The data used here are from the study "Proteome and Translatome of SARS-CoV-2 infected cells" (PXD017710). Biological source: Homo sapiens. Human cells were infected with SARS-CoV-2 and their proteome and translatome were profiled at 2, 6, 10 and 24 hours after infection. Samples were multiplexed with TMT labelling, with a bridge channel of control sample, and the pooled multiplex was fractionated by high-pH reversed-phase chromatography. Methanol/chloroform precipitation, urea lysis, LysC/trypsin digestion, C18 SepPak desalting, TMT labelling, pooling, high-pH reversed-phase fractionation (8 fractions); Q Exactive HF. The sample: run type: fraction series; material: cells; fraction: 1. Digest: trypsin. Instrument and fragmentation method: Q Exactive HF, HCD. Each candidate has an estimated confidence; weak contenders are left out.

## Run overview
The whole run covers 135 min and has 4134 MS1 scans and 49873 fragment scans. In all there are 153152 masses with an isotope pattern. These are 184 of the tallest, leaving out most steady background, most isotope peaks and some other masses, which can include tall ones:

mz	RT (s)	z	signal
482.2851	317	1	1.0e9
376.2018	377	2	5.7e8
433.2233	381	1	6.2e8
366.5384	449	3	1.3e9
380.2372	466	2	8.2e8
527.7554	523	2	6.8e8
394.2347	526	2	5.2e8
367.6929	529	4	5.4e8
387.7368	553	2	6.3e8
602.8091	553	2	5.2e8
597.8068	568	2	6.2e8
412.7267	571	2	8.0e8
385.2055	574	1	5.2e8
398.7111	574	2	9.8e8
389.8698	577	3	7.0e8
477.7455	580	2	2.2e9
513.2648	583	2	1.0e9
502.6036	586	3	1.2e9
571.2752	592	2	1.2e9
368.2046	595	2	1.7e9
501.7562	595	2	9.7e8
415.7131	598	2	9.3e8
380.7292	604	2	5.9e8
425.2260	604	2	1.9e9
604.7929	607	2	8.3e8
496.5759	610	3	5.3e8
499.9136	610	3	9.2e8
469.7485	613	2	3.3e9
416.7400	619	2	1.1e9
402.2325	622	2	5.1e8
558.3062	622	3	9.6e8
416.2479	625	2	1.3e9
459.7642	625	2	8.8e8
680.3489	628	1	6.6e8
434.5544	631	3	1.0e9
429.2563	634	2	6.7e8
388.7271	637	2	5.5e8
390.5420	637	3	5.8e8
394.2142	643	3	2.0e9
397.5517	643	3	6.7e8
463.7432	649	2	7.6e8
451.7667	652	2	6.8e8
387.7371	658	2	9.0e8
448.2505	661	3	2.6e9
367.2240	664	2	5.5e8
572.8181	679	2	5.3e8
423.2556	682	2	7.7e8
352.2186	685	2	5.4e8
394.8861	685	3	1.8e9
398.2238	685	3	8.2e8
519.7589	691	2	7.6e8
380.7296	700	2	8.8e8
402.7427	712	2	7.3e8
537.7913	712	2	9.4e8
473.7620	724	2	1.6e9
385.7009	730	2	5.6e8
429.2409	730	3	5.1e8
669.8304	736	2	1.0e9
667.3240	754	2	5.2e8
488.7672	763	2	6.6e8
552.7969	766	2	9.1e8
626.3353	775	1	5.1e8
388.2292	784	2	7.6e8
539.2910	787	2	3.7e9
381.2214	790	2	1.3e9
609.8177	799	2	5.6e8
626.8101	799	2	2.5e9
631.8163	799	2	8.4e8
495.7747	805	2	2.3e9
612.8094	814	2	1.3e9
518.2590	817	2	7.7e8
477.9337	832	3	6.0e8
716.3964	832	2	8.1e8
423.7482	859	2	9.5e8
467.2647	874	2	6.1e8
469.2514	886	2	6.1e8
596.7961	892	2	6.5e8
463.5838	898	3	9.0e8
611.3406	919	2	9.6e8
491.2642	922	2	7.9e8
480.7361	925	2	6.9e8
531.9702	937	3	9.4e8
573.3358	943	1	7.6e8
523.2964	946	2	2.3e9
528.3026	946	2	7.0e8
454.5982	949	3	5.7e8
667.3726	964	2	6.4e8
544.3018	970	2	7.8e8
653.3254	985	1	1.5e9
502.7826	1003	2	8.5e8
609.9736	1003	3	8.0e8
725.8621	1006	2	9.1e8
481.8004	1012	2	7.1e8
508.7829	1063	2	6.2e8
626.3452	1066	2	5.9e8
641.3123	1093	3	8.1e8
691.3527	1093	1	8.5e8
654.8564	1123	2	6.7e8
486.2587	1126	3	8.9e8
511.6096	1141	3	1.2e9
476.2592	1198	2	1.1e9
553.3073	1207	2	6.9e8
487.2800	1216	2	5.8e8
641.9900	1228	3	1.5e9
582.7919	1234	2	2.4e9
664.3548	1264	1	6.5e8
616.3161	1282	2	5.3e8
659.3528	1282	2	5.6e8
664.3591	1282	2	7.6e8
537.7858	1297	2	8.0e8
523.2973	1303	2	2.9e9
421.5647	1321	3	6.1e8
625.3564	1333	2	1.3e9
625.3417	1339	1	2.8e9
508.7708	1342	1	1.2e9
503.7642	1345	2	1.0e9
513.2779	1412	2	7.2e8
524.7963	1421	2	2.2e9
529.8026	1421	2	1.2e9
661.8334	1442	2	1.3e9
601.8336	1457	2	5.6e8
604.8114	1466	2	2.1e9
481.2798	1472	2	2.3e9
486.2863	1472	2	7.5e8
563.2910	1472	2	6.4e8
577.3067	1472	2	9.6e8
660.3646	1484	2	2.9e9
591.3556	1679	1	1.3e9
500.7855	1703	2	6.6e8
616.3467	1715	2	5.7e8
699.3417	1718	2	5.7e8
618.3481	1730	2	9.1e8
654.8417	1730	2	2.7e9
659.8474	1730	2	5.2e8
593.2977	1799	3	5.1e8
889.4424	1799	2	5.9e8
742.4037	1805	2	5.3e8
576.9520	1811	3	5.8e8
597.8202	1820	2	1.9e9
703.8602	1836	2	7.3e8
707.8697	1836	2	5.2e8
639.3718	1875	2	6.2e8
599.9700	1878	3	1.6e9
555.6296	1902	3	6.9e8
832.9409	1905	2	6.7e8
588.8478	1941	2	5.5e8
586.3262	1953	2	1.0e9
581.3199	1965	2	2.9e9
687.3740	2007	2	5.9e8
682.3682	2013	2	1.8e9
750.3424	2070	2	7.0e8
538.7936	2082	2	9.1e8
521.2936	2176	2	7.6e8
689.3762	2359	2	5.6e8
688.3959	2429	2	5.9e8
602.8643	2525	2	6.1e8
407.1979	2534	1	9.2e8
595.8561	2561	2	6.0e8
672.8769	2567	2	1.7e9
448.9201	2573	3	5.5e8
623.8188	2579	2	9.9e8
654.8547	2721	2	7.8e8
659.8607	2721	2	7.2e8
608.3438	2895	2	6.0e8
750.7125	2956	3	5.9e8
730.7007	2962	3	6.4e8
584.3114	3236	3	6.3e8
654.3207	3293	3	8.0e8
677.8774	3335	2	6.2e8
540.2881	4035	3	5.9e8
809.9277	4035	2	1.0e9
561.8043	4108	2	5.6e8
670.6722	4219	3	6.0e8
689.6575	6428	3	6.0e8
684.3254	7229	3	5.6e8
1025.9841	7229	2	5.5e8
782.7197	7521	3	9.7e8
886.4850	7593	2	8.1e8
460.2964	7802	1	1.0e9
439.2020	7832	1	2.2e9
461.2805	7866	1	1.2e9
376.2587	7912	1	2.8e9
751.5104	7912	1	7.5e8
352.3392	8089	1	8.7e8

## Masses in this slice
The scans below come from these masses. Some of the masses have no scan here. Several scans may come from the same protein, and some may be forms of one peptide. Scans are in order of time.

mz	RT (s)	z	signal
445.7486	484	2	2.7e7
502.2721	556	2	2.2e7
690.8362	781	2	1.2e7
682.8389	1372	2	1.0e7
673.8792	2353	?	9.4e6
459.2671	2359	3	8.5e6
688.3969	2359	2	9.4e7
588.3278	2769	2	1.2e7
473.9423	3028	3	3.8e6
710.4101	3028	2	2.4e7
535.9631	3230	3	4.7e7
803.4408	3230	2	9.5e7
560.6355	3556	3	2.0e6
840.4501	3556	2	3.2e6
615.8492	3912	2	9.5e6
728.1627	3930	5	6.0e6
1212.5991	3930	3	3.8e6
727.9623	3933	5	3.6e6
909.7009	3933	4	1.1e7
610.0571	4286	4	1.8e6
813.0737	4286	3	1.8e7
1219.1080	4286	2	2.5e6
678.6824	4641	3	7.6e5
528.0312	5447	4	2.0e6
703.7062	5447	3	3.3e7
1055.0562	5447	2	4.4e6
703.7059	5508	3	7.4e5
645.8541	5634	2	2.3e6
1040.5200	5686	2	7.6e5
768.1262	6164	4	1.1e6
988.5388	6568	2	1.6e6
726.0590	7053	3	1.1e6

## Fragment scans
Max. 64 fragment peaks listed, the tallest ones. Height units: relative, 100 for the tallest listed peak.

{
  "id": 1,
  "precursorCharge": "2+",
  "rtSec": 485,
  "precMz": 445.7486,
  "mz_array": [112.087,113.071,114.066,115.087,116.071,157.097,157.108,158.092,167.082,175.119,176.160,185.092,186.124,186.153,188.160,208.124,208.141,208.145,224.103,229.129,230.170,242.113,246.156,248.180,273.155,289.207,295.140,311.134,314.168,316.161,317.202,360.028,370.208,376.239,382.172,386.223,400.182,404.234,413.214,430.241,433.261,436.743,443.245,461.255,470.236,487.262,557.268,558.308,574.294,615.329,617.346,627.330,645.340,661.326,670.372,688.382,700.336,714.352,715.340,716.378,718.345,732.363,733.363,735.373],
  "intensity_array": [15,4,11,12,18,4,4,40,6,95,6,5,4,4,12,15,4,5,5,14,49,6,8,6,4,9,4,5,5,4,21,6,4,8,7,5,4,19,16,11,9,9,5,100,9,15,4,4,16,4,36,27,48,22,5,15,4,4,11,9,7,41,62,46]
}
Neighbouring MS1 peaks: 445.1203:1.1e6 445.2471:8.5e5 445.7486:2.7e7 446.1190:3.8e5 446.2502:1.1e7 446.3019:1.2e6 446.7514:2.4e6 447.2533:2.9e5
Ion assignments:
y1 175.119
y2 246.156
y4 430.241
y5 487.262
y6 574.294
b1 317.202
b2 404.234
b3 461.255
b4 558.308
b5 645.340
b6 716.378
y1-H2O 157.108
y1-NH3 158.092
y2-NH3 229.129
y3-NH3 316.161
y4-NH3 413.214
y5-NH3 470.236
y6-NH3 557.268
b2-H2O 386.223
b3-H2O 443.245
b5-H2O 627.330
a1 289.207
a2 376.239
a3 433.261
a5 617.346
a6 688.382
prec-H2O^2 436.743
internal PS-CO 157.097
internal PS-H2O 167.082
internal PS 185.092
internal SGP-H2O 224.103
internal SGP 242.113
imm. R-NH3 112.087
intact tag 230.170
Leading candidate: (tmt)-SSGPSAR (99%)
Source protein: PRKC apoptosis WT1 regulator protein (PAWR, Q96IZ0)

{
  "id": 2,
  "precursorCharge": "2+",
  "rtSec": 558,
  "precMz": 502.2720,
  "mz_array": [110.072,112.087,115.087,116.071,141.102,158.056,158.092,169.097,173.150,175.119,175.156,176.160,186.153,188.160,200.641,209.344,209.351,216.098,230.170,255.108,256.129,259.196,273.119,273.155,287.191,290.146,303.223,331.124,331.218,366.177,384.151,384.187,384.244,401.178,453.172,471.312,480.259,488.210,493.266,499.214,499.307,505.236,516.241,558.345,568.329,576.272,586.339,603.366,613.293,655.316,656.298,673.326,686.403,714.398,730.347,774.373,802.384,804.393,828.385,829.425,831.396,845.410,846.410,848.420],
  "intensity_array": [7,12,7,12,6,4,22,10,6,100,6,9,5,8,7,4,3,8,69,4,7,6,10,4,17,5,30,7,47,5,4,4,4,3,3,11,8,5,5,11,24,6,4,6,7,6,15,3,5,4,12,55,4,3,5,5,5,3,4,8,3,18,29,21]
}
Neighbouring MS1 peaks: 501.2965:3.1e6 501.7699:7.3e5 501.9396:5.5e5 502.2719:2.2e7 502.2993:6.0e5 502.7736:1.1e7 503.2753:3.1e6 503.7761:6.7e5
Ion assignments:
y1 175.119
y2 290.146
y4 505.236
y5 576.272
y6 673.326
b1 331.218
b3 499.307
b4 586.339
b5 714.398
b6 829.425
y1-NH3 158.092
y2-NH3 273.119
y3-NH3 401.178
y4-NH3 488.210
y6-H2O 655.316
y6-NH3 656.298
b4-H2O 568.329
a1 303.223
a3 471.312
a4 558.345
a5 686.403
prec-H2O^2 493.266
internal PA-CO 141.102
internal PA 169.097
internal SQ 216.098
internal PAS 256.129
internal SQD 331.124
internal PASQ 384.187
internal PASQD 499.214
imm. R-NH3 112.087
intact tag 230.170
Leading candidate: (tmt)-TPASQDR (99%)
Source protein: Cell division cycle 5-like protein (CDC5L, Q99459)

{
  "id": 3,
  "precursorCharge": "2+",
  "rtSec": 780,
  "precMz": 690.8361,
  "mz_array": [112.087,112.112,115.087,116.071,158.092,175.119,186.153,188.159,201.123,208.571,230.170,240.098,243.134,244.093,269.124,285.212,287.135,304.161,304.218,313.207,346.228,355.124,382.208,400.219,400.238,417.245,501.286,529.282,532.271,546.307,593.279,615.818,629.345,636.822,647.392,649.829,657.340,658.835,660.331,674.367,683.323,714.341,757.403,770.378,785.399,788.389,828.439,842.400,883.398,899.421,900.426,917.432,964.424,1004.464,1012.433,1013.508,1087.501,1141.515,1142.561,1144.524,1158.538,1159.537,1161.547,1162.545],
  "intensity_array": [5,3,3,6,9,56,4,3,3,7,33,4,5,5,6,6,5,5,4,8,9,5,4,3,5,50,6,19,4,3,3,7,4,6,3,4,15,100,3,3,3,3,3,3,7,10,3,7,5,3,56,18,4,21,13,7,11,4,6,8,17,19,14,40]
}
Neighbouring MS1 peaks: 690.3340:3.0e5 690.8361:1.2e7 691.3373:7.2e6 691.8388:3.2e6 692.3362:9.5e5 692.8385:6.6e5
Ion assignments:
y1 175.119
y2 304.161
y3 417.245
y4 532.271
y5 660.331
y6 788.389
y7 917.432
y8 1004.464
b3 593.279
b6 964.424
y1-NH3 158.092
y2-NH3 287.135
y3-NH3 400.219
y6-H2O 770.378
y7-H2O 899.421
b2-CH4SO 400.238
b3-CH4SO 529.282
b4-CH4SO 657.340
b5-CH4SO 785.399
b6-CH4SO 900.426
b7-CH4SO 1013.508
prec-CH4SO^2 658.835
imm. R-NH3 112.087
intact tag 230.170
Leading candidate: (tmt)-M(ox)SEQQDLER (99%)
Source protein: Proteasome adapter and scaffold protein ECM29 (ECPAS, Q5VYK3)

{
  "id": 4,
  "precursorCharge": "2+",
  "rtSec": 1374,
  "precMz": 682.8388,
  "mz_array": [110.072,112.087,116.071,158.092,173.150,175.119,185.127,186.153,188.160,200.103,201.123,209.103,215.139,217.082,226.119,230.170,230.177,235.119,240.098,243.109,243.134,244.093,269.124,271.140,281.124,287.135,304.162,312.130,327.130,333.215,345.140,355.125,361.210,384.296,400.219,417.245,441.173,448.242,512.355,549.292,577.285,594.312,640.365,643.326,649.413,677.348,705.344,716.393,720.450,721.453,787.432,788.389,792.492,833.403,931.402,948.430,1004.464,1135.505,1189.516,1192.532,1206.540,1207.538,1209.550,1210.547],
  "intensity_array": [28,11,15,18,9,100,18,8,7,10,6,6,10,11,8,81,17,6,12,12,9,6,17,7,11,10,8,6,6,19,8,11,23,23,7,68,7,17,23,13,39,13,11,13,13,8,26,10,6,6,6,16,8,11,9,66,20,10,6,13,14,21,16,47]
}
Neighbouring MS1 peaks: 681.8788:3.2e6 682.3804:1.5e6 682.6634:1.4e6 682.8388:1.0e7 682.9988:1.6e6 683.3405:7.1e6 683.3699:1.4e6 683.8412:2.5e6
Relative to scan 3, the neutral mass is about 15.99 Da lighter. Recurring here: that scan's y1, y2, y3, y6 and y8. Shifted by that mass: scan 3's b3 to 577.285, b6 to 948.430.
Ion assignments:
y1 175.119
y2 304.162
y3 417.245
y6 788.389
y8 1004.464
b1 361.210
b2 448.242
b3 577.285
b4 705.344
b5 833.403
b6 948.430
y1-NH3 158.092
y2-NH3 287.135
y3-NH3 400.219
b6-NH3 931.402
a1 333.215
a3 549.292
a4 677.348
internal LE-CO 215.139
internal SE 217.082
internal LE 243.134
internal QD 244.093
internal SEQ-H2O 327.130
internal SEQ 345.140
imm. R-NH3 112.087
intact tag 230.170
Leading candidate: (tmt)-MSEQQDLER (99%)
Source protein: Proteasome adapter and scaffold protein ECM29 (ECPAS, Q5VYK3)

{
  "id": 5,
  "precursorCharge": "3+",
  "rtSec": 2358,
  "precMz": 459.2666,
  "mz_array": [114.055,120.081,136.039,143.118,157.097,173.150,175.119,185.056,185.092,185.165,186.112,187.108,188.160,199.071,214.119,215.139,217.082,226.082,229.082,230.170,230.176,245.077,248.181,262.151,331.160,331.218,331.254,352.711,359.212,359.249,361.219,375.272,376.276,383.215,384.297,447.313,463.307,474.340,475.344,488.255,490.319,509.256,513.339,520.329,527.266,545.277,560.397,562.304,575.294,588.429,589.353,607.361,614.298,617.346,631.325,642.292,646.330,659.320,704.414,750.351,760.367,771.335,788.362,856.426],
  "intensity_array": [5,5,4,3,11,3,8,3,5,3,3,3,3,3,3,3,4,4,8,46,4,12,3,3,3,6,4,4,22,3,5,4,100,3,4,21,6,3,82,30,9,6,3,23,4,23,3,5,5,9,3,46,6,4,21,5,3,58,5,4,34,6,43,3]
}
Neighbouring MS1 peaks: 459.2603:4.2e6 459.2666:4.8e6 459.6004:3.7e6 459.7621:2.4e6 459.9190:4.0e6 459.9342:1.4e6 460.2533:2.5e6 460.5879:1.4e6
Ion assignments:
y1 376.276
y2 475.344
y3 588.429
b1 359.212
b2 488.255
b3 545.277
b4 659.320
b5 788.362
y1-NH3 359.249
b3-H2O 527.266
b4-NH3 642.292
b5-NH3 771.335
a1 331.218
a4 631.325
a5 760.367
intact tag 230.170
Leading candidate: (tmt)-EEGNELVK(tmt) (99%)
Source protein: Mitochondrial import receptor subunit TOM34 (TOMM34, Q15785)

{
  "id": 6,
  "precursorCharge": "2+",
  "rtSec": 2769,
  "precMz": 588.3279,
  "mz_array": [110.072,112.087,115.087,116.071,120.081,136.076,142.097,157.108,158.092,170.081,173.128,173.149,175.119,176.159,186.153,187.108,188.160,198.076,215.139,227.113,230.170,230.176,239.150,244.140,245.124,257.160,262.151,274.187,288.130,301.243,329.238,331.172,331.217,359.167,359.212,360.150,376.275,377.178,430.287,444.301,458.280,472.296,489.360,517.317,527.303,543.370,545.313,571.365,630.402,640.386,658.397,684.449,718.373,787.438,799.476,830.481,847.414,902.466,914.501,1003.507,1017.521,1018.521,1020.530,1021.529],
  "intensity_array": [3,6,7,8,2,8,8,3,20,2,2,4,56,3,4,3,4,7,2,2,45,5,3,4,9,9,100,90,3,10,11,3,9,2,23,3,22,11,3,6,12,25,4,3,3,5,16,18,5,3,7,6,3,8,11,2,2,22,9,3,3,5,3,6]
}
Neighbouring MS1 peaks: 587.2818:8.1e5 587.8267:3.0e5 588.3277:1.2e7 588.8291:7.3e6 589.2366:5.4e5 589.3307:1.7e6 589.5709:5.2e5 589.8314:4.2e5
Ion assignments:
y1 175.119
y2 274.187
y6 718.373
y7 847.414
b1 329.238
b2 458.280
b3 545.313
b4 658.397
b5 787.438
b6 902.466
y1-H2O 157.108
y1-NH3 158.092
y2-NH3 257.160
b3-H2O 527.303
b4-H2O 640.386
a1 301.243
a2 430.287
a3 517.317
a4 630.402
imm. R-NH3 112.087
intact tag 230.170
Leading candidate: (tmt)-VESIEDVR (99%)
Source protein: CD302 antigen (CD302, Q8IX05) (or a close relative)

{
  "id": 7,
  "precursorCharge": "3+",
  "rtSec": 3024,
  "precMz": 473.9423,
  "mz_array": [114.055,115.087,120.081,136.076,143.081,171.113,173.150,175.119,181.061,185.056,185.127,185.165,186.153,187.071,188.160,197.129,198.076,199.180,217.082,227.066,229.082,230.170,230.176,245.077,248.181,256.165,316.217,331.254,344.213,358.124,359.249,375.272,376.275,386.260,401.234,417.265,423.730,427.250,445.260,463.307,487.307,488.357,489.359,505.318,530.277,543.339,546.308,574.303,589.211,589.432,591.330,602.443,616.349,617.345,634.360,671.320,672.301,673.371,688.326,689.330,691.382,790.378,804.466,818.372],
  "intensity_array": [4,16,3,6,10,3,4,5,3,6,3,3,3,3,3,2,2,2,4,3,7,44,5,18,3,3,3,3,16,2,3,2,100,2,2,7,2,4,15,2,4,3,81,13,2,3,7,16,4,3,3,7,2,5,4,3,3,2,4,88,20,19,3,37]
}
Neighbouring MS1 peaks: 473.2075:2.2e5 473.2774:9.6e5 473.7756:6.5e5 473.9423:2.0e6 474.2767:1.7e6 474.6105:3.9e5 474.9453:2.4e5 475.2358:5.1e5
Ion assignments:
y1 376.275
y2 489.359
y3 602.443
b1 344.213
b2 445.260
b3 574.303
b4 689.330
b5 818.372
y1-NH3 359.249
b2-H2O 427.250
b4-H2O 671.320
b4-NH3 672.301
a1 316.217
a2 417.265
a3 546.308
a5 790.378
internal ED-CO 217.082
internal ED-H2O 227.066
internal ED 245.077
intact tag 230.170
Leading candidate: (tmt)-NTEDEILK(tmt) (99%)
Source protein: Cell division cycle 5-like protein (CDC5L, Q99459)

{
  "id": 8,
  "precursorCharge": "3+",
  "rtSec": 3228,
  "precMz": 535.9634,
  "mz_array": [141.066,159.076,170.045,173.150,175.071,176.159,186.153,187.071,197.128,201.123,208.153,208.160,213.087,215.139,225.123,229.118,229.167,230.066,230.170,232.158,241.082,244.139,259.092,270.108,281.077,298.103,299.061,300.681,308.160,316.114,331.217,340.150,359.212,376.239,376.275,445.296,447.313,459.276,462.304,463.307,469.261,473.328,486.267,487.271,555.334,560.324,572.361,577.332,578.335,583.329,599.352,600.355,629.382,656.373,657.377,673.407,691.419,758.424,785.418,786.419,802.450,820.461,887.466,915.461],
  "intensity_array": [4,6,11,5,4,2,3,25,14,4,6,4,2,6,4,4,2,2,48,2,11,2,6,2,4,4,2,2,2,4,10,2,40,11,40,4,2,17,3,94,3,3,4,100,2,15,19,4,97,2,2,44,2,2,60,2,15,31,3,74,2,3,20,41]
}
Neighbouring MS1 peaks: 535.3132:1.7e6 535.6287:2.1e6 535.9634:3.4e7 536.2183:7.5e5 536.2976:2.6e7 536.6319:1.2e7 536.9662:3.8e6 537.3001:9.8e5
Ion assignments:
y1 376.275
y2 463.307
y2^2 232.158
y3 578.335
y4 691.419
y5 820.461
b1 359.212
b2 487.271
b3 600.355
b4 657.377
b5 786.419
b6 915.461
y2-H2O 445.296
y3-H2O 560.324
y4-H2O 673.407
y5-H2O 802.450
b2-H2O 469.261
b3-NH3 583.329
a1 331.217
a2 459.276
a3 572.361
a4 629.382
a5 758.424
a6 887.466
internal GE-CO 159.076
internal GE 187.071
internal ID-CO 201.123
internal ID 229.118
internal EE-H2O 241.082
internal EE 259.092
internal GEE-H2O 298.103
internal GEE 316.114
intact tag 230.170
Leading candidate: (tmt)-EQLGEEIDSK(tmt) (99%)
Source protein: Nucleolar RNA helicase 2 (DDX21, Q9NR30)

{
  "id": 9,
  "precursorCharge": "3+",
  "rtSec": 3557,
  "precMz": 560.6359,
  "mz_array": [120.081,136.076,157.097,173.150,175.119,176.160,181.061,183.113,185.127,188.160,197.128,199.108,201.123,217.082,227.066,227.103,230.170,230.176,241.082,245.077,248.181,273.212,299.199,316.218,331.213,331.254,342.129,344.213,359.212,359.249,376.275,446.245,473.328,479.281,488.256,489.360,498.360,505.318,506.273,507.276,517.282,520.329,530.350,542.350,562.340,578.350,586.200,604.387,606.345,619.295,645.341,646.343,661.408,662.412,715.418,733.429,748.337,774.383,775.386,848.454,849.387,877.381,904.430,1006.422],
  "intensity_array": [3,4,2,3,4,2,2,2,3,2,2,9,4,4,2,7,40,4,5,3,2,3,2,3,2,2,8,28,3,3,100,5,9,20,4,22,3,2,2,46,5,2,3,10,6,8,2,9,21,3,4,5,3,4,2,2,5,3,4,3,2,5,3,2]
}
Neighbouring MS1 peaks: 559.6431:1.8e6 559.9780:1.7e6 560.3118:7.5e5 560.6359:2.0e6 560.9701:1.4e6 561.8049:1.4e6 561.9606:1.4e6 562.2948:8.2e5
Ion assignments:
y1 376.275
y2 489.360
y3 604.387
y4 733.429
y5 848.454
b1 344.213
b2 507.276
b3 606.345
y1-NH3 359.249
y4-H2O 715.418
a1 316.218
a2 479.281
a3 578.350
internal VP 197.128
internal PE-CO 199.108
internal ED-CO 217.082
internal ED-H2O 227.066
internal PE 227.103
internal ED 245.077
internal PED 342.129
internal PEDED 586.200
imm. Y 136.076
intact tag 230.170
Leading candidate: (tmt)-NYVPEDEDLK(tmt) (99%)
Source protein: Coiled-coil domain-containing protein 12 (CCDC12, Q8WUD4)
Looks chimeric with: (tmt)-SEAQEEIGDLK(tmt) (3+), giving b2 446.245, b3 517.282, b4 645.341, y4 661.408, b5 774.383

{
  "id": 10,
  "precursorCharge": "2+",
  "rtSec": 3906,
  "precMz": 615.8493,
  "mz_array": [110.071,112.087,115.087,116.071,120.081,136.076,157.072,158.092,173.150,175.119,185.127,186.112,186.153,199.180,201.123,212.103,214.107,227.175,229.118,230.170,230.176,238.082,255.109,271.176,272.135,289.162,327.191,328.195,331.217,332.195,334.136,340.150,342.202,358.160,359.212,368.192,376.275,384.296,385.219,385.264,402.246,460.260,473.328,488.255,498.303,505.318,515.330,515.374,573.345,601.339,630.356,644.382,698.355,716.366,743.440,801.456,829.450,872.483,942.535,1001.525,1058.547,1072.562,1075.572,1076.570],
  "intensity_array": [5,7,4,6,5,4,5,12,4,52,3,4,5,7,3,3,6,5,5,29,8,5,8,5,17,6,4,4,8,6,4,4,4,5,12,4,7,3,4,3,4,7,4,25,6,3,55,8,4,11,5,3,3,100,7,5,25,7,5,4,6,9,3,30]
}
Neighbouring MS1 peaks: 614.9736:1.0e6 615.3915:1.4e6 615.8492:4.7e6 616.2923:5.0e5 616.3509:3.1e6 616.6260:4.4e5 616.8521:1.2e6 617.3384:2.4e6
Ion assignments:
y1 175.119
y2 289.162
y3 402.246
y4 515.330
y5 630.356
y6 743.440
y7 872.483
b1 359.212
b2 488.255
b3 601.339
b4 716.366
b5 829.450
b6 942.535
y1-NH3 158.092
y2-NH3 272.135
y3-NH3 385.219
y4-NH3 498.303
b4-H2O 698.355
a1 331.217
a2 460.260
a3 573.345
a5 801.456
internal LL-CO 199.180
internal ID-CO 201.123
internal LL 227.175
internal ID 229.118
internal EID-H2O 340.150
internal IDL 342.202
internal EID 358.160
imm. R-NH3 112.087
intact tag 230.170
Leading candidate: (tmt)-EEIDLLNR (99%)
Source protein: PRKC apoptosis WT1 regulator protein (PAWR, Q96IZ0)

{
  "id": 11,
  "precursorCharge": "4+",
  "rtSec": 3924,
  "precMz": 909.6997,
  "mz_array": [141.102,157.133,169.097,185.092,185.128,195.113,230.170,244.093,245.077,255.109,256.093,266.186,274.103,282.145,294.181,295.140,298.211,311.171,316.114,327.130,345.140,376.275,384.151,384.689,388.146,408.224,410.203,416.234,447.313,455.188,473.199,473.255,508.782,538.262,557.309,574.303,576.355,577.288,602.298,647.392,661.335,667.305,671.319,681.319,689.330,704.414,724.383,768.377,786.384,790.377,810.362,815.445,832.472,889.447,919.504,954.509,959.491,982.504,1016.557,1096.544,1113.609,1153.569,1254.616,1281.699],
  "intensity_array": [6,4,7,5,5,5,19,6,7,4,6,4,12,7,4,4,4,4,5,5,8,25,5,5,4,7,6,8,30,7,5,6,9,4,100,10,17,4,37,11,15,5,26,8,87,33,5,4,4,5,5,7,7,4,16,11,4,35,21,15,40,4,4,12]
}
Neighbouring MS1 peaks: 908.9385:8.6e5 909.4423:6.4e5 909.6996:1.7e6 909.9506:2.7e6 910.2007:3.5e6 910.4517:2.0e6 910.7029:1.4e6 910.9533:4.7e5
Ion assignments:
y1 376.275
y2 447.313
y3 576.355
y4 647.392
y5 704.414
y6 832.472
y7 919.504
y8 1016.557
y8^2 508.782
y9 1113.609
y9^2 557.309
y11 1281.699
b2 416.234
b3 473.255
b4 602.298
b5 689.330
b6 786.384
b8 982.504
b9 1096.544
b10 1153.569
b11 1254.616
y6-NH3 815.445
y6-NH3^2 408.224
b5-H2O 671.319
b6-H2O 768.377
a4 574.303
a5 661.335
a8 954.509
internal PA-CO 141.102
internal AI-CO 157.133
internal PA 169.097
internal SP 185.092
internal AI 185.128
internal PP 195.113
internal GDA 244.093
internal DE 245.077
internal GES-H2O 256.093
internal GES 274.103
internal SPP 282.145
internal PPV 294.181
internal PVN 311.171
internal EGE 316.114
internal ATGD 345.140
internal NGTD 388.146
internal PPSQ 410.203
internal PPSQGA 538.262
intact tag 230.170
Leading candidate: (tmt)-GEGESPPVNGTDEAAGATGDAIEPAPPSQGAEAK(tmt) (99%)
Source protein: MARCKS-related protein (MARCKSL1, P49006)

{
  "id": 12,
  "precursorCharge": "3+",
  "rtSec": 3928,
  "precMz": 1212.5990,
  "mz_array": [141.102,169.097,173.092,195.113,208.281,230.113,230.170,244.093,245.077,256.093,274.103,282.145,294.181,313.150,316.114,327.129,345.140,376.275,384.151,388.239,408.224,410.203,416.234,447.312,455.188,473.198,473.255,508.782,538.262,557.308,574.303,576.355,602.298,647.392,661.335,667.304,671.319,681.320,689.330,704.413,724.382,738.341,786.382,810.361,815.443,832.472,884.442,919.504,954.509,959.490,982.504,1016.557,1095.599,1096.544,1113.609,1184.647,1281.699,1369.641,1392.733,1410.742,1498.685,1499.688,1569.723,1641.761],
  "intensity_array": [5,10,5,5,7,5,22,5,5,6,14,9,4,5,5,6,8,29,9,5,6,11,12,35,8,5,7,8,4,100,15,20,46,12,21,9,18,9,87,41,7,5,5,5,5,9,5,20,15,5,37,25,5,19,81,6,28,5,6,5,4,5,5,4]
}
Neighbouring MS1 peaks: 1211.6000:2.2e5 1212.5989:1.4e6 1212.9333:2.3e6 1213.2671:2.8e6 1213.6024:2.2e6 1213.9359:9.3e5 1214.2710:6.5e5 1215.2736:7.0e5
Same neutral mass as scan 11, in a different charge state and at about the same time. Shared peaks include that scan's y5, y6, y7, y8, y8^2, y9, y9^2 and y11.
Ion assignments:
y1 376.275
y2 447.312
y3 576.355
y4 647.392
y5 704.413
y6 832.472
y7 919.504
y8 1016.557
y8^2 508.782
y9 1113.609
y9^2 557.308
y10 1184.647
y11 1281.699
y12 1410.742
b2 416.234
b3 473.255
b4 602.298
b5 689.330
b6 786.382
b8 982.504
b9 1096.544
b12 1369.641
b13 1498.685
b14 1569.723
y6-NH3 815.443
y6-NH3^2 408.224
y9-H2O 1095.599
y12-H2O 1392.733
b5-H2O 671.319
a2 388.239
a4 574.303
a5 661.335
a8 954.509
internal PA-CO 141.102
internal PA 169.097
internal AT 173.092
internal PP 195.113
internal GAT 230.113
internal GDA 244.093
internal DE 245.077
internal GES-H2O 256.093
internal GES 274.103
internal SPP 282.145
internal PPV 294.181
internal PSQ 313.150
internal EGE 316.114
internal ATGD 345.140
internal PPSQ 410.203
internal PPSQGA 538.262
intact tag 230.170
b13 isotope 1499.688
Leading candidate: (tmt)-GEGESPPVNGTDEAAGATGDAIEPAPPSQGAEAK(tmt) (99%)
Source protein: MARCKS-related protein (MARCKSL1, P49006)

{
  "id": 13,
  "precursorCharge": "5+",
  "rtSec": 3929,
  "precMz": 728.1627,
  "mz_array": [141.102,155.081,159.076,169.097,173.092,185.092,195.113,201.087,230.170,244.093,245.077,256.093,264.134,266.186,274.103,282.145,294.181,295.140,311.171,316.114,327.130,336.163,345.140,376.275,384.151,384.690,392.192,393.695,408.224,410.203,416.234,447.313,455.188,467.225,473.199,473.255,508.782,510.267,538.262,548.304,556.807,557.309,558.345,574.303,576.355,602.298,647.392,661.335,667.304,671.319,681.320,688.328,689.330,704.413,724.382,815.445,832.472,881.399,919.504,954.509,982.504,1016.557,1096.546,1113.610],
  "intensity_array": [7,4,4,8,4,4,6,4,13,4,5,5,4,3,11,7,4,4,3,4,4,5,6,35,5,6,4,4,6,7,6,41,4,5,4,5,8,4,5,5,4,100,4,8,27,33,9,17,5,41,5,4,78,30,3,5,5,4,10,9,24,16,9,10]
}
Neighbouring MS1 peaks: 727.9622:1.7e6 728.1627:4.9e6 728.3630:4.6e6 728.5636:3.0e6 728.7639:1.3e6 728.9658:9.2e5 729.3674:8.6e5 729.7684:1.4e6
Ion assignments:
y1 376.275
y2 447.313
y3 576.355
y4 647.392
y5 704.413
y6 832.472
y7 919.504
y8 1016.557
y8^2 508.782
y9 1113.610
y9^2 557.309
b2 416.234
b3 473.255
b4 602.298
b5 689.330
b8 982.504
b9 1096.546
y3-H2O 558.345
y6-NH3 815.445
y6-NH3^2 408.224
y9-H2O^2 548.304
b5-H2O 671.319
a4 574.303
a5 661.335
a8 954.509
internal PA-CO 141.102
internal AT-H2O 155.081
internal GT 159.076
internal PA 169.097
internal AT 173.092
internal SP 185.092
internal PP 195.113
internal EA 201.087
internal GDA 244.093
internal DE 245.077
internal GES-H2O 256.093
internal SPP-H2O 264.134
internal GES 274.103
internal SPP 282.145
internal PPV 294.181
internal PVN 311.171
internal EGE 316.114
internal ATGD 345.140
internal PPSQ 410.203
internal PPSQG 467.225
internal PPSQGA 538.262
intact tag 230.170
Leading candidate: (tmt)-GEGESPPVNGTDEAAGATGDAIEPAPPSQGAEAK(tmt) via the M+1 peak (90%)
Source protein: MARCKS-related protein (MARCKSL1, P49006)

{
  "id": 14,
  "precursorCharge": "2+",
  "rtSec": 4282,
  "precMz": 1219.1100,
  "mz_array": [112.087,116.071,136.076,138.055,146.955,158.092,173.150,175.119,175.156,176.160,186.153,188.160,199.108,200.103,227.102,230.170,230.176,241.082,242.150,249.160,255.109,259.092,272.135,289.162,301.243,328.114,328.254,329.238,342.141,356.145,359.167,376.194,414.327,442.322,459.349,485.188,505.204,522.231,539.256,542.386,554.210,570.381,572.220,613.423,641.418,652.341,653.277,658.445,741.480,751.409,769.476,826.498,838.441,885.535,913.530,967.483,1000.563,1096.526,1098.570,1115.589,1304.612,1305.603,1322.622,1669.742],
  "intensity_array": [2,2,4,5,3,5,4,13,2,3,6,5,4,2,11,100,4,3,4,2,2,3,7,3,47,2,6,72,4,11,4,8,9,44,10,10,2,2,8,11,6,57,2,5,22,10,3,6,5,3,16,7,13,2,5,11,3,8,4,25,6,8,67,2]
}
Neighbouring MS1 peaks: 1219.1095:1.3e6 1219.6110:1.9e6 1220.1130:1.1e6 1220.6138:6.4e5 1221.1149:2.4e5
Ion assignments:
y1 175.119
y2 289.162
y3 376.194
y4 539.256
y5 652.341
y6 751.409
y7 838.441
y8 967.483
y9 1096.526
y11 1322.622
b1 329.238
b2 442.322
b3 570.381
b4 641.418
b5 769.476
b6 826.498
b7 913.530
b8 1000.563
b9 1115.589
y1-NH3 158.092
y2-NH3 272.135
y3-NH3 359.167
y4-NH3 522.231
y11-H2O 1304.612
y11-NH3 1305.603
b9-NH3 1098.570
a1 301.243
a2 414.327
a3 542.386
a4 613.423
a5 741.480
a7 885.535
internal PE-CO 199.108
internal QA 200.103
internal PE 227.102
internal EE-H2O 241.082
internal LQ 242.150
internal EE 259.092
internal PEE 356.145
internal PEEE 485.188
internal PEEES 572.220
imm. R-NH3 112.087
imm. Y 136.076
intact tag 230.170
Leading candidate: (tmt)-VLQAQGSSDPEEESVLYSNR (99%)
Source protein: Mitochondrial import receptor subunit TOM34 (TOMM34, Q15785)

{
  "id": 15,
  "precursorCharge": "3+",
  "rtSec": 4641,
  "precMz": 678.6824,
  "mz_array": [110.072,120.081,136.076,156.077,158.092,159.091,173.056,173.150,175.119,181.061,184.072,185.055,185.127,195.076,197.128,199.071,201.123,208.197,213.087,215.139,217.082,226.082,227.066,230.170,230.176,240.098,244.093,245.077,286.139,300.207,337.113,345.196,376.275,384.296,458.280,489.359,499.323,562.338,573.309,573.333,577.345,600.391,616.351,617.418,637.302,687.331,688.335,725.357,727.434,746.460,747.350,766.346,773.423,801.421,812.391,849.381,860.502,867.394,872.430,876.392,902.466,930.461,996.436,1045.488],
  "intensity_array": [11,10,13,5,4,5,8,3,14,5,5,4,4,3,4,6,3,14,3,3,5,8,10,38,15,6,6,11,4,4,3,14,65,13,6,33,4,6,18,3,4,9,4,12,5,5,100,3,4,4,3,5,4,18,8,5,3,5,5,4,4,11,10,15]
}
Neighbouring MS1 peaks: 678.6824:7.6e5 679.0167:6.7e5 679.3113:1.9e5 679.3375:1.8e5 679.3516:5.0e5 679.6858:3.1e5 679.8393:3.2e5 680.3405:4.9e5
Ion assignments:
y1 376.275
y2 489.359
y3 617.418
y4 746.460
y5 860.502
b1 345.196
b2 458.280
b3 573.309
b4 688.335
b5 801.421
b6 930.461
b7 1045.488
y3-NH3 600.391
a5 773.423
a6 902.466
internal ED-CO 217.082
internal EN-H2O 226.082
internal ED-H2O 227.066
internal EN 244.093
internal ED 245.077
intact tag 230.170
Leading candidate: (tmt)-DLDDIEDENEQLK(tmt) (99%)
Source protein: PRKC apoptosis WT1 regulator protein (PAWR, Q96IZ0)
Looks chimeric with: (tmt)-DYEETELISTTANYR (3+), giving y1 175.119, b3 637.302, y6 725.357, b4 766.346, y7 812.391, b5 867.394, b6 996.436

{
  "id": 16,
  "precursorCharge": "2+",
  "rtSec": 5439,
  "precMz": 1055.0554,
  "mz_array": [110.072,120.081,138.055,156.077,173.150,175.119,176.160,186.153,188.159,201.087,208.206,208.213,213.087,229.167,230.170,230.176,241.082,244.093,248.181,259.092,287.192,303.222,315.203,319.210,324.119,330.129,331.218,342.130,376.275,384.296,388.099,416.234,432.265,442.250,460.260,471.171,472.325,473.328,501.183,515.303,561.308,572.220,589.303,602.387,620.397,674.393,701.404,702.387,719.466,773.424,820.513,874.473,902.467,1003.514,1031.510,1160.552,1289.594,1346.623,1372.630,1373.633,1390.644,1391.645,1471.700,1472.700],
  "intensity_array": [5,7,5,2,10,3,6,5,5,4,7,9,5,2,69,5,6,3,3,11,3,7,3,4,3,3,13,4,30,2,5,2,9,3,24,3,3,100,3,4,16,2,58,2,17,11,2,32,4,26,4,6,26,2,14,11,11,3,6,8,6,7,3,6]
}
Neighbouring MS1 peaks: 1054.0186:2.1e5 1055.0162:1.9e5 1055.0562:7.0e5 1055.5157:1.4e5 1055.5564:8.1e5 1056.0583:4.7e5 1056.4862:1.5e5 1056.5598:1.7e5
Ion assignments:
y1 376.275
y2 473.328
y3 620.397
y4 719.466
y5 820.513
b1 331.218
b2 460.260
b3 589.303
b4 702.387
b5 773.424
b6 902.467
b7 1031.510
b8 1160.552
b9 1289.594
b10 1390.644
y3-H2O 602.387
b2-H2O 442.250
b10-H2O 1372.630
b11-H2O 1471.700
a1 303.222
a2 432.265
a3 561.308
a4 674.393
a6 874.473
a7 1003.514
internal AE 201.087
internal EE-H2O 241.082
internal EE 259.092
internal AEE 330.129
imm. F 120.081
intact tag 230.170
b10-H2O isotope 1373.633
b10 isotope 1391.645
Leading candidate: (tmt)-TEEIAEEEETVFPK(tmt) (99%)
Source protein: Nucleolar RNA helicase 2 (DDX21, Q9NR30)

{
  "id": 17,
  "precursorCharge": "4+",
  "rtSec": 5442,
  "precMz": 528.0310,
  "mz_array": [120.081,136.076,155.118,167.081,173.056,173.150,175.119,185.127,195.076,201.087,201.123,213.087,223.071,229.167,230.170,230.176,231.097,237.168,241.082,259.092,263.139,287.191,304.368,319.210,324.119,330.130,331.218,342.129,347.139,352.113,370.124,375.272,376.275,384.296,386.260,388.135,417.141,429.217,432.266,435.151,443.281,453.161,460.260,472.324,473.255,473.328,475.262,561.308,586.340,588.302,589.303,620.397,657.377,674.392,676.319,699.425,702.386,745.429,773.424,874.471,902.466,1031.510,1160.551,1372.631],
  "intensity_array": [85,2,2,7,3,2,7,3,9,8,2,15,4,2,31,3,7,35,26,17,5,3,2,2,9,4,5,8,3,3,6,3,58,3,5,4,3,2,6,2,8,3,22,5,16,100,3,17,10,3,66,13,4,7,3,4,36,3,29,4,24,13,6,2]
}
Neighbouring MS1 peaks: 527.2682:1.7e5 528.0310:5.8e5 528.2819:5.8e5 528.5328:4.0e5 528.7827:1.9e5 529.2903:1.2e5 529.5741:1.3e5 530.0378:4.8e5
The same neutral mass as scan 16, at another charge and at about the same time. Recurring here: scan 16's b4, b5, b6, b7, b8, y1, y2 and y3.
Ion assignments:
y1 376.275
y2 473.328
y2^2 237.168
y3 620.397
b1 331.218
b2 460.260
b3 589.303
b4 702.386
b5 773.424
b6 902.466
b7 1031.510
b8 1160.551
b10-H2O 1372.631
a2 432.266
a3 561.308
a4 674.392
a5 745.429
a6 874.471
internal IA 185.127
internal AE 201.087
internal TV 201.123
internal ET-H2O 213.087
internal ET 231.097
internal EE-H2O 241.082
internal EE 259.092
internal AEE 330.130
internal EEE-H2O 370.124
internal EEE 388.135
imm. F 120.081
intact tag 230.170
Leading candidate: (tmt)-TEEIAEEEETVFPK(tmt) (99%)
Source protein: Nucleolar RNA helicase 2 (DDX21, Q9NR30)

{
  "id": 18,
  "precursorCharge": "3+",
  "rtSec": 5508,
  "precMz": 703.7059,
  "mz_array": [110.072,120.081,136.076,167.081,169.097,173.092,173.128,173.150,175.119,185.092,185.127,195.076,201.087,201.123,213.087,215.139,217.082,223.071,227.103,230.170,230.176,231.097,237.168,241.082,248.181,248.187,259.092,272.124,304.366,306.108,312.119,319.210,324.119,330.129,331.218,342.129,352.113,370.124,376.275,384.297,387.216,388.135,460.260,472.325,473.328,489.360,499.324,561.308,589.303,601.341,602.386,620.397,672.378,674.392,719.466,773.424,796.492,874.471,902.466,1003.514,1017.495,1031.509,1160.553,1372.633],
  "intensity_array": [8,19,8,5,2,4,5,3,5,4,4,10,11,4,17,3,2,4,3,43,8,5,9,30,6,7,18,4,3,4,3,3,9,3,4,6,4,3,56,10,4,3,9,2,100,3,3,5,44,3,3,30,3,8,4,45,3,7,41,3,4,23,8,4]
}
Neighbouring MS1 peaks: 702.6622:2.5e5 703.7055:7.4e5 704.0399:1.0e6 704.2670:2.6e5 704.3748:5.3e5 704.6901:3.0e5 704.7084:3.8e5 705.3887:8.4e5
Same neutral mass as scan 16, at another charge. The peaks in common include that scan's b5, b6, b7, b8, y1, y2, y3 and y4.
Ion assignments:
y1 376.275
y2 473.328
y2^2 237.168
y3 620.397
y4 719.466
b1 331.218
b2 460.260
b3 589.303
b5 773.424
b6 902.466
b7 1031.509
b8 1160.553
y3-H2O 602.386
b10-H2O 1372.633
a3 561.308
a6 874.471
a7 1003.514
internal AE-CO 173.092
internal TV-CO 173.128
internal IA 185.127
internal AE 201.087
internal TV 201.123
internal ET-H2O 213.087
internal ET 231.097
internal EE-H2O 241.082
internal EE 259.092
internal AEE-H2O 312.119
internal AEE 330.129
internal EEE-H2O 370.124
internal EEE 388.135
imm. F 120.081
intact tag 230.170
Leading candidate: (tmt)-TEEIAEEEETVFPK(tmt) (99%)
Source protein: Nucleolar RNA helicase 2 (DDX21, Q9NR30)

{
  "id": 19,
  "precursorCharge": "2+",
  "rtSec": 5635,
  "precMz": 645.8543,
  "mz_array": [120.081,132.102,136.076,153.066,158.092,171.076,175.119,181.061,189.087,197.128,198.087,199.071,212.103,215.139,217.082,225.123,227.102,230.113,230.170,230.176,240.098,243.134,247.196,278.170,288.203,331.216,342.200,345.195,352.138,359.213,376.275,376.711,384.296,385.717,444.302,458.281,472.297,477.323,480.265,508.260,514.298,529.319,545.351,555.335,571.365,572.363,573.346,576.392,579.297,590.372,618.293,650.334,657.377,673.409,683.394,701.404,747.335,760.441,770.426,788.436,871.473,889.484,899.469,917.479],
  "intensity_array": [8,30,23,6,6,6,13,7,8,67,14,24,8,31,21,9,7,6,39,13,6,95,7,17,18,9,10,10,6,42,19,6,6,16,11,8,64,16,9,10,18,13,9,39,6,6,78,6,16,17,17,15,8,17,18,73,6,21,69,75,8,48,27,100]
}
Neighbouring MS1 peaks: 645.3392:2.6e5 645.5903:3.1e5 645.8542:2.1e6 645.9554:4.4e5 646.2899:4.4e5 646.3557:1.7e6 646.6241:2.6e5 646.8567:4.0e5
Ion assignments:
y1 132.102
b1 359.213
b2 472.297
b3 573.346
b4 701.404
b5 788.436
b6 917.479
y2-H2O 243.134
b3-H2O 555.335
b4-H2O 683.394
b5-H2O 770.426
b6-H2O 899.469
a1 331.216
a2 444.302
a3 545.351
a4 673.409
a5 760.441
a6 889.484
internal SE-CO 189.087
internal LT-H2O 197.128
internal SE-H2O 199.071
internal TQ-H2O 212.103
internal LT 215.139
internal SE 217.082
internal TQ 230.113
intact tag 230.170
Leading candidate: (tmt)-ELTQSELEL (99%)
Source protein: Cyclin-D1-binding protein 1 (CCNDBP1, O95273)

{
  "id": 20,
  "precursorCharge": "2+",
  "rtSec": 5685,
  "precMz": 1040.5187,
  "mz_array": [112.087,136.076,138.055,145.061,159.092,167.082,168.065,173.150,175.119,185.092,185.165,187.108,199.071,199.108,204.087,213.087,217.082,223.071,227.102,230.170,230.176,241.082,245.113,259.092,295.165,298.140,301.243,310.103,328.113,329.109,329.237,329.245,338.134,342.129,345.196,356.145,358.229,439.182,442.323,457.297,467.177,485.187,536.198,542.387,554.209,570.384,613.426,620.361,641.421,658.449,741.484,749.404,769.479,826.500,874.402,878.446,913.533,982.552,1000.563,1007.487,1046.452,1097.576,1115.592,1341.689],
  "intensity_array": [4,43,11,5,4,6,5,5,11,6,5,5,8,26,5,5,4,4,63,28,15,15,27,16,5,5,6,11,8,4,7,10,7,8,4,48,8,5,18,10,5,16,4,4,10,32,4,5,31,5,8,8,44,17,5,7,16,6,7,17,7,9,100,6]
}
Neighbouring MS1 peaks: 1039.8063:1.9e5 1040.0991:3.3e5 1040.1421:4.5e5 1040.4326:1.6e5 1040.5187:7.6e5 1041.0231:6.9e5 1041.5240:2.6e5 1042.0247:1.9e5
Relative to scan 14, this peptide measures about 357.18 Da lighter. Recurring here: that scan's b2, b3, b4, b5, b6, b7, b8 and b9. Shifted by that mass: scan 14's y5 to 295.165 (y2 here).
Ion assignments:
y2 295.165
b1 329.237
b2 442.323
b3 570.384
b4 641.421
b5 769.479
b6 826.500
b7 913.533
b8 1000.563
b9 1115.592
b11 1341.689
b8-H2O 982.552
b9-H2O 1097.576
a1 301.243
a3 542.387
a4 613.426
a5 741.484
internal GS 145.061
internal DP-CO 185.092
internal SV 187.108
internal ES-H2O 199.071
internal PE-CO 199.108
internal DP 213.087
internal ES 217.082
internal PE 227.102
internal EE-H2O 241.082
internal EE 259.092
internal PEE-H2O 338.134
internal DPE 342.129
internal PEE 356.145
internal PEEE 485.187
imm. Y 136.076
intact tag 230.170
Leading candidate: (tmt)-VLQAQGSSDPEEESVLY (99%)
Source protein: Mitochondrial import receptor subunit TOM34 (TOMM34, Q15785)

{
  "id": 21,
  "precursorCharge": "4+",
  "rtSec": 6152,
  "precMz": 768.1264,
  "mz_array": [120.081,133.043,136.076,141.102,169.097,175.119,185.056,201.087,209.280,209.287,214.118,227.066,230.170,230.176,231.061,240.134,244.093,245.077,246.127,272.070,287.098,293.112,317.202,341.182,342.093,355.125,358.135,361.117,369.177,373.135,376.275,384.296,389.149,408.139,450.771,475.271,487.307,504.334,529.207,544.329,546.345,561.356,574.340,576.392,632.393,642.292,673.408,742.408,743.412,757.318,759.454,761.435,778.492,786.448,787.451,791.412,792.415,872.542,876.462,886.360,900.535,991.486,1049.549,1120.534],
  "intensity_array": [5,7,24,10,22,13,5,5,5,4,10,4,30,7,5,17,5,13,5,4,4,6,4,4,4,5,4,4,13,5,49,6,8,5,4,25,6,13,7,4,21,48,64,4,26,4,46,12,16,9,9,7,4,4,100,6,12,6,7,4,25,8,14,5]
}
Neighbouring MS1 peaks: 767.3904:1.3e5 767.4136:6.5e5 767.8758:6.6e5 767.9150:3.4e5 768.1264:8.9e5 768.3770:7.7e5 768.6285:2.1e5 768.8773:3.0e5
Ion assignments:
y1 376.275
y2 504.334
y3 561.356
y4 632.393
y5 761.435
y6 876.462
y7 991.486
y8 1120.534
b1 317.202
b3 475.271
b4 574.340
b5 673.408
b6 787.451
b7 900.535
y2-NH3 487.307
y3-NH3 544.329
a4 546.345
a6 759.454
a7 872.542
internal PA-CO 141.102
internal PA 169.097
internal AE 201.087
internal VN 214.118
internal DE-H2O 227.066
internal DD 231.061
internal PAA 240.134
internal DE 245.077
internal EY 293.112
internal AEC(cam) 361.117
internal PAAE 369.177
internal DEAG 373.135
internal C(cam)LD 389.149
internal DEY 408.139
internal PAAEC(cam) 529.207
internal PAAEC(cam)L 642.292
imm. C(cam) 133.043
imm. Y 136.076
intact tag 230.170
Leading candidate: (tmt)-STGVVNIPAAEC(cam)LDEYEDDEAGQK(tmt) via the M+1 peak (99%)
Source protein: PRKC apoptosis WT1 regulator protein (PAWR, Q96IZ0)

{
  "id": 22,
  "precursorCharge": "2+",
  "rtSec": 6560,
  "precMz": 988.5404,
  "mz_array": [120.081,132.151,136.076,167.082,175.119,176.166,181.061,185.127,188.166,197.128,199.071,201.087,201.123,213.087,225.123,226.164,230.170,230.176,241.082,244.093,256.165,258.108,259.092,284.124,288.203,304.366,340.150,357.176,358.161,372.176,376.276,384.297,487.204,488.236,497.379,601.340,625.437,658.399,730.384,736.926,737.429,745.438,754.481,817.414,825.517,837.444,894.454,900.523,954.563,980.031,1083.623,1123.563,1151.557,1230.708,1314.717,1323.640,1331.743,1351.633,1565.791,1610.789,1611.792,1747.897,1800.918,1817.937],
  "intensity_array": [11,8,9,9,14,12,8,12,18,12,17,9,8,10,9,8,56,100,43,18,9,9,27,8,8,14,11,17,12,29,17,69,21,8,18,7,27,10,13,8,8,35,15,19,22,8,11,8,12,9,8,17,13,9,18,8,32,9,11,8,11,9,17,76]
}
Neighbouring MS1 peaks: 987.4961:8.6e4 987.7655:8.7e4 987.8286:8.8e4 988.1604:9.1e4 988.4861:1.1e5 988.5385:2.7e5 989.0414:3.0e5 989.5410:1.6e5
Ion assignments: nothing assigned
Leading candidate: not identified

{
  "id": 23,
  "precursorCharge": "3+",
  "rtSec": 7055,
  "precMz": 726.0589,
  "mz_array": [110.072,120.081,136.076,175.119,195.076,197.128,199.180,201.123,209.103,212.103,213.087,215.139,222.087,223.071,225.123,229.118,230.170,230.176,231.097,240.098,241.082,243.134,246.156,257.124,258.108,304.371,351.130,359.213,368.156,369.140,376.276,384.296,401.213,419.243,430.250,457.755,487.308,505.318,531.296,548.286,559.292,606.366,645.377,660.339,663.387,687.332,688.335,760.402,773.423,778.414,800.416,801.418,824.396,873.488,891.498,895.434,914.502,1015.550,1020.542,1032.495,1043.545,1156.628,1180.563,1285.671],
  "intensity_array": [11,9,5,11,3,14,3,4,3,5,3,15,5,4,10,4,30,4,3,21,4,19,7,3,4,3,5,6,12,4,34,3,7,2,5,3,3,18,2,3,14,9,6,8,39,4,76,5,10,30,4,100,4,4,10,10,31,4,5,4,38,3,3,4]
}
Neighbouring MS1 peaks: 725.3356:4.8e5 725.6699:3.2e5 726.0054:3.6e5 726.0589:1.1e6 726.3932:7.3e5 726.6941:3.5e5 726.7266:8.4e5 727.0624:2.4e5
Ion assignments:
y1 376.276
y2 505.318
y3 606.366
y4 663.387
y5 778.414
y6 891.498
y7 1020.542
b1 359.213
b2 430.250
b3 559.292
b4 688.335
b5 801.418
b6 914.502
b7 1043.545
b8 1156.628
b9 1285.671
y2-H2O 487.308
y4-H2O 645.377
y5-H2O 760.402
y6-H2O 873.488
a3 531.296
a4 660.339
a5 773.423
a7 1015.550
internal ID-CO 201.123
internal TE-H2O 213.087
internal EL-CO 215.139
internal EL-H2O 225.123
internal ID 229.118
internal TE 231.097
internal EL 243.134
intact tag 230.170
Leading candidate: (tmt)-EAEELIEIEIDGTEK(tmt) (99%)
Source protein: GA-binding protein alpha chain (GABPA, Q06546)

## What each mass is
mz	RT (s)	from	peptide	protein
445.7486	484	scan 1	(tmt)-SSGPSAR	PAWR
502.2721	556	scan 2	(tmt)-TPASQDR	CDC5L
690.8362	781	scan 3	(tmt)-M(ox)SEQQDLER	ECPAS
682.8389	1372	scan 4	(tmt)-MSEQQDLER	ECPAS
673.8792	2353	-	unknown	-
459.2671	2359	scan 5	(tmt)-EEGNELVK(tmt)	TOMM34
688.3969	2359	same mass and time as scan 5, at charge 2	(tmt)-EEGNELVK(tmt)	TOMM34
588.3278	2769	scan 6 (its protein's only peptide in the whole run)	(tmt)-VESIEDVR	CD302 (or a close relative) (rests on one peptide)
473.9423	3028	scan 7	(tmt)-NTEDEILK(tmt)	CDC5L
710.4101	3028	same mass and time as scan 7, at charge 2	(tmt)-NTEDEILK(tmt)	CDC5L
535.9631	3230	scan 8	(tmt)-EQLGEEIDSK(tmt)	DDX21
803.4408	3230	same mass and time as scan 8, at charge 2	(tmt)-EQLGEEIDSK(tmt)	DDX21
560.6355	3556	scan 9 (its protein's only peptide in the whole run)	(tmt)-NYVPEDEDLK(tmt)	CCDC12 (rests on one peptide)
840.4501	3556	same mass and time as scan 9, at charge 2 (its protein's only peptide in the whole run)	(tmt)-NYVPEDEDLK(tmt)	CCDC12 (rests on one peptide)
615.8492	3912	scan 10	(tmt)-EEIDLLNR	PAWR
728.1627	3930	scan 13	(tmt)-GEGESPPVNGTDEAAGATGDAIEPAPPSQGAEAK(tmt) via the M+1 peak	MARCKSL1
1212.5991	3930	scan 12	(tmt)-GEGESPPVNGTDEAAGATGDAIEPAPPSQGAEAK(tmt)	MARCKSL1
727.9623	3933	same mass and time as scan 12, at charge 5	(tmt)-GEGESPPVNGTDEAAGATGDAIEPAPPSQGAEAK(tmt)	MARCKSL1
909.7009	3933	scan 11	(tmt)-GEGESPPVNGTDEAAGATGDAIEPAPPSQGAEAK(tmt)	MARCKSL1
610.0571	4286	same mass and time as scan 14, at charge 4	(tmt)-VLQAQGSSDPEEESVLYSNR	TOMM34
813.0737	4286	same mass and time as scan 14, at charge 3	(tmt)-VLQAQGSSDPEEESVLYSNR	TOMM34
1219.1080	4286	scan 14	(tmt)-VLQAQGSSDPEEESVLYSNR	TOMM34
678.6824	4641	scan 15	(tmt)-DLDDIEDENEQLK(tmt)	PAWR
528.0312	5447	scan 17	(tmt)-TEEIAEEEETVFPK(tmt)	DDX21
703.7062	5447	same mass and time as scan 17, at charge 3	(tmt)-TEEIAEEEETVFPK(tmt)	DDX21
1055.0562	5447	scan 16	(tmt)-TEEIAEEEETVFPK(tmt)	DDX21
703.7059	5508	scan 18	(tmt)-TEEIAEEEETVFPK(tmt)	DDX21
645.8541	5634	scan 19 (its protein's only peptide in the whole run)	(tmt)-ELTQSELEL	CCNDBP1 (rests on one peptide)
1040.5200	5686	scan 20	(tmt)-VLQAQGSSDPEEESVLY	TOMM34
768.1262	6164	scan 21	(tmt)-STGVVNIPAAEC(cam)LDEYEDDEAGQK(tmt) via the M+1 peak	PAWR
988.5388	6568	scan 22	unknown	-
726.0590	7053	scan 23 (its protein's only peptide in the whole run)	(tmt)-EAEELIEIEIDGTEK(tmt)	GABPA (rests on one peptide)

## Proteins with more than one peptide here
- Scans 1, 10, 15 and 21: 4 peptides of PRKC apoptosis WT1 regulator protein (PAWR, Q96IZ0). These scans cover residues 139-145, 162-185 and 305-325 of its 340 residues.
- Scans 2 and 7: 2 peptides of Cell division cycle 5-like protein (CDC5L, Q99459). These scans cover residues 13-20 and 355-361 of its 802 residues.
- Scans 5, 14 and 20: 3 peptides of Mitochondrial import receptor subunit TOM34 (TOMM34, Q15785). These scans cover residues 38-57 and 198-205 of its 309 residues.
- Scans 8, 16, 17 and 18: 2 peptides of Nucleolar RNA helicase 2 (DDX21, Q9NR30). These scans cover residues 41-54 and 659-668 of its 783 residues.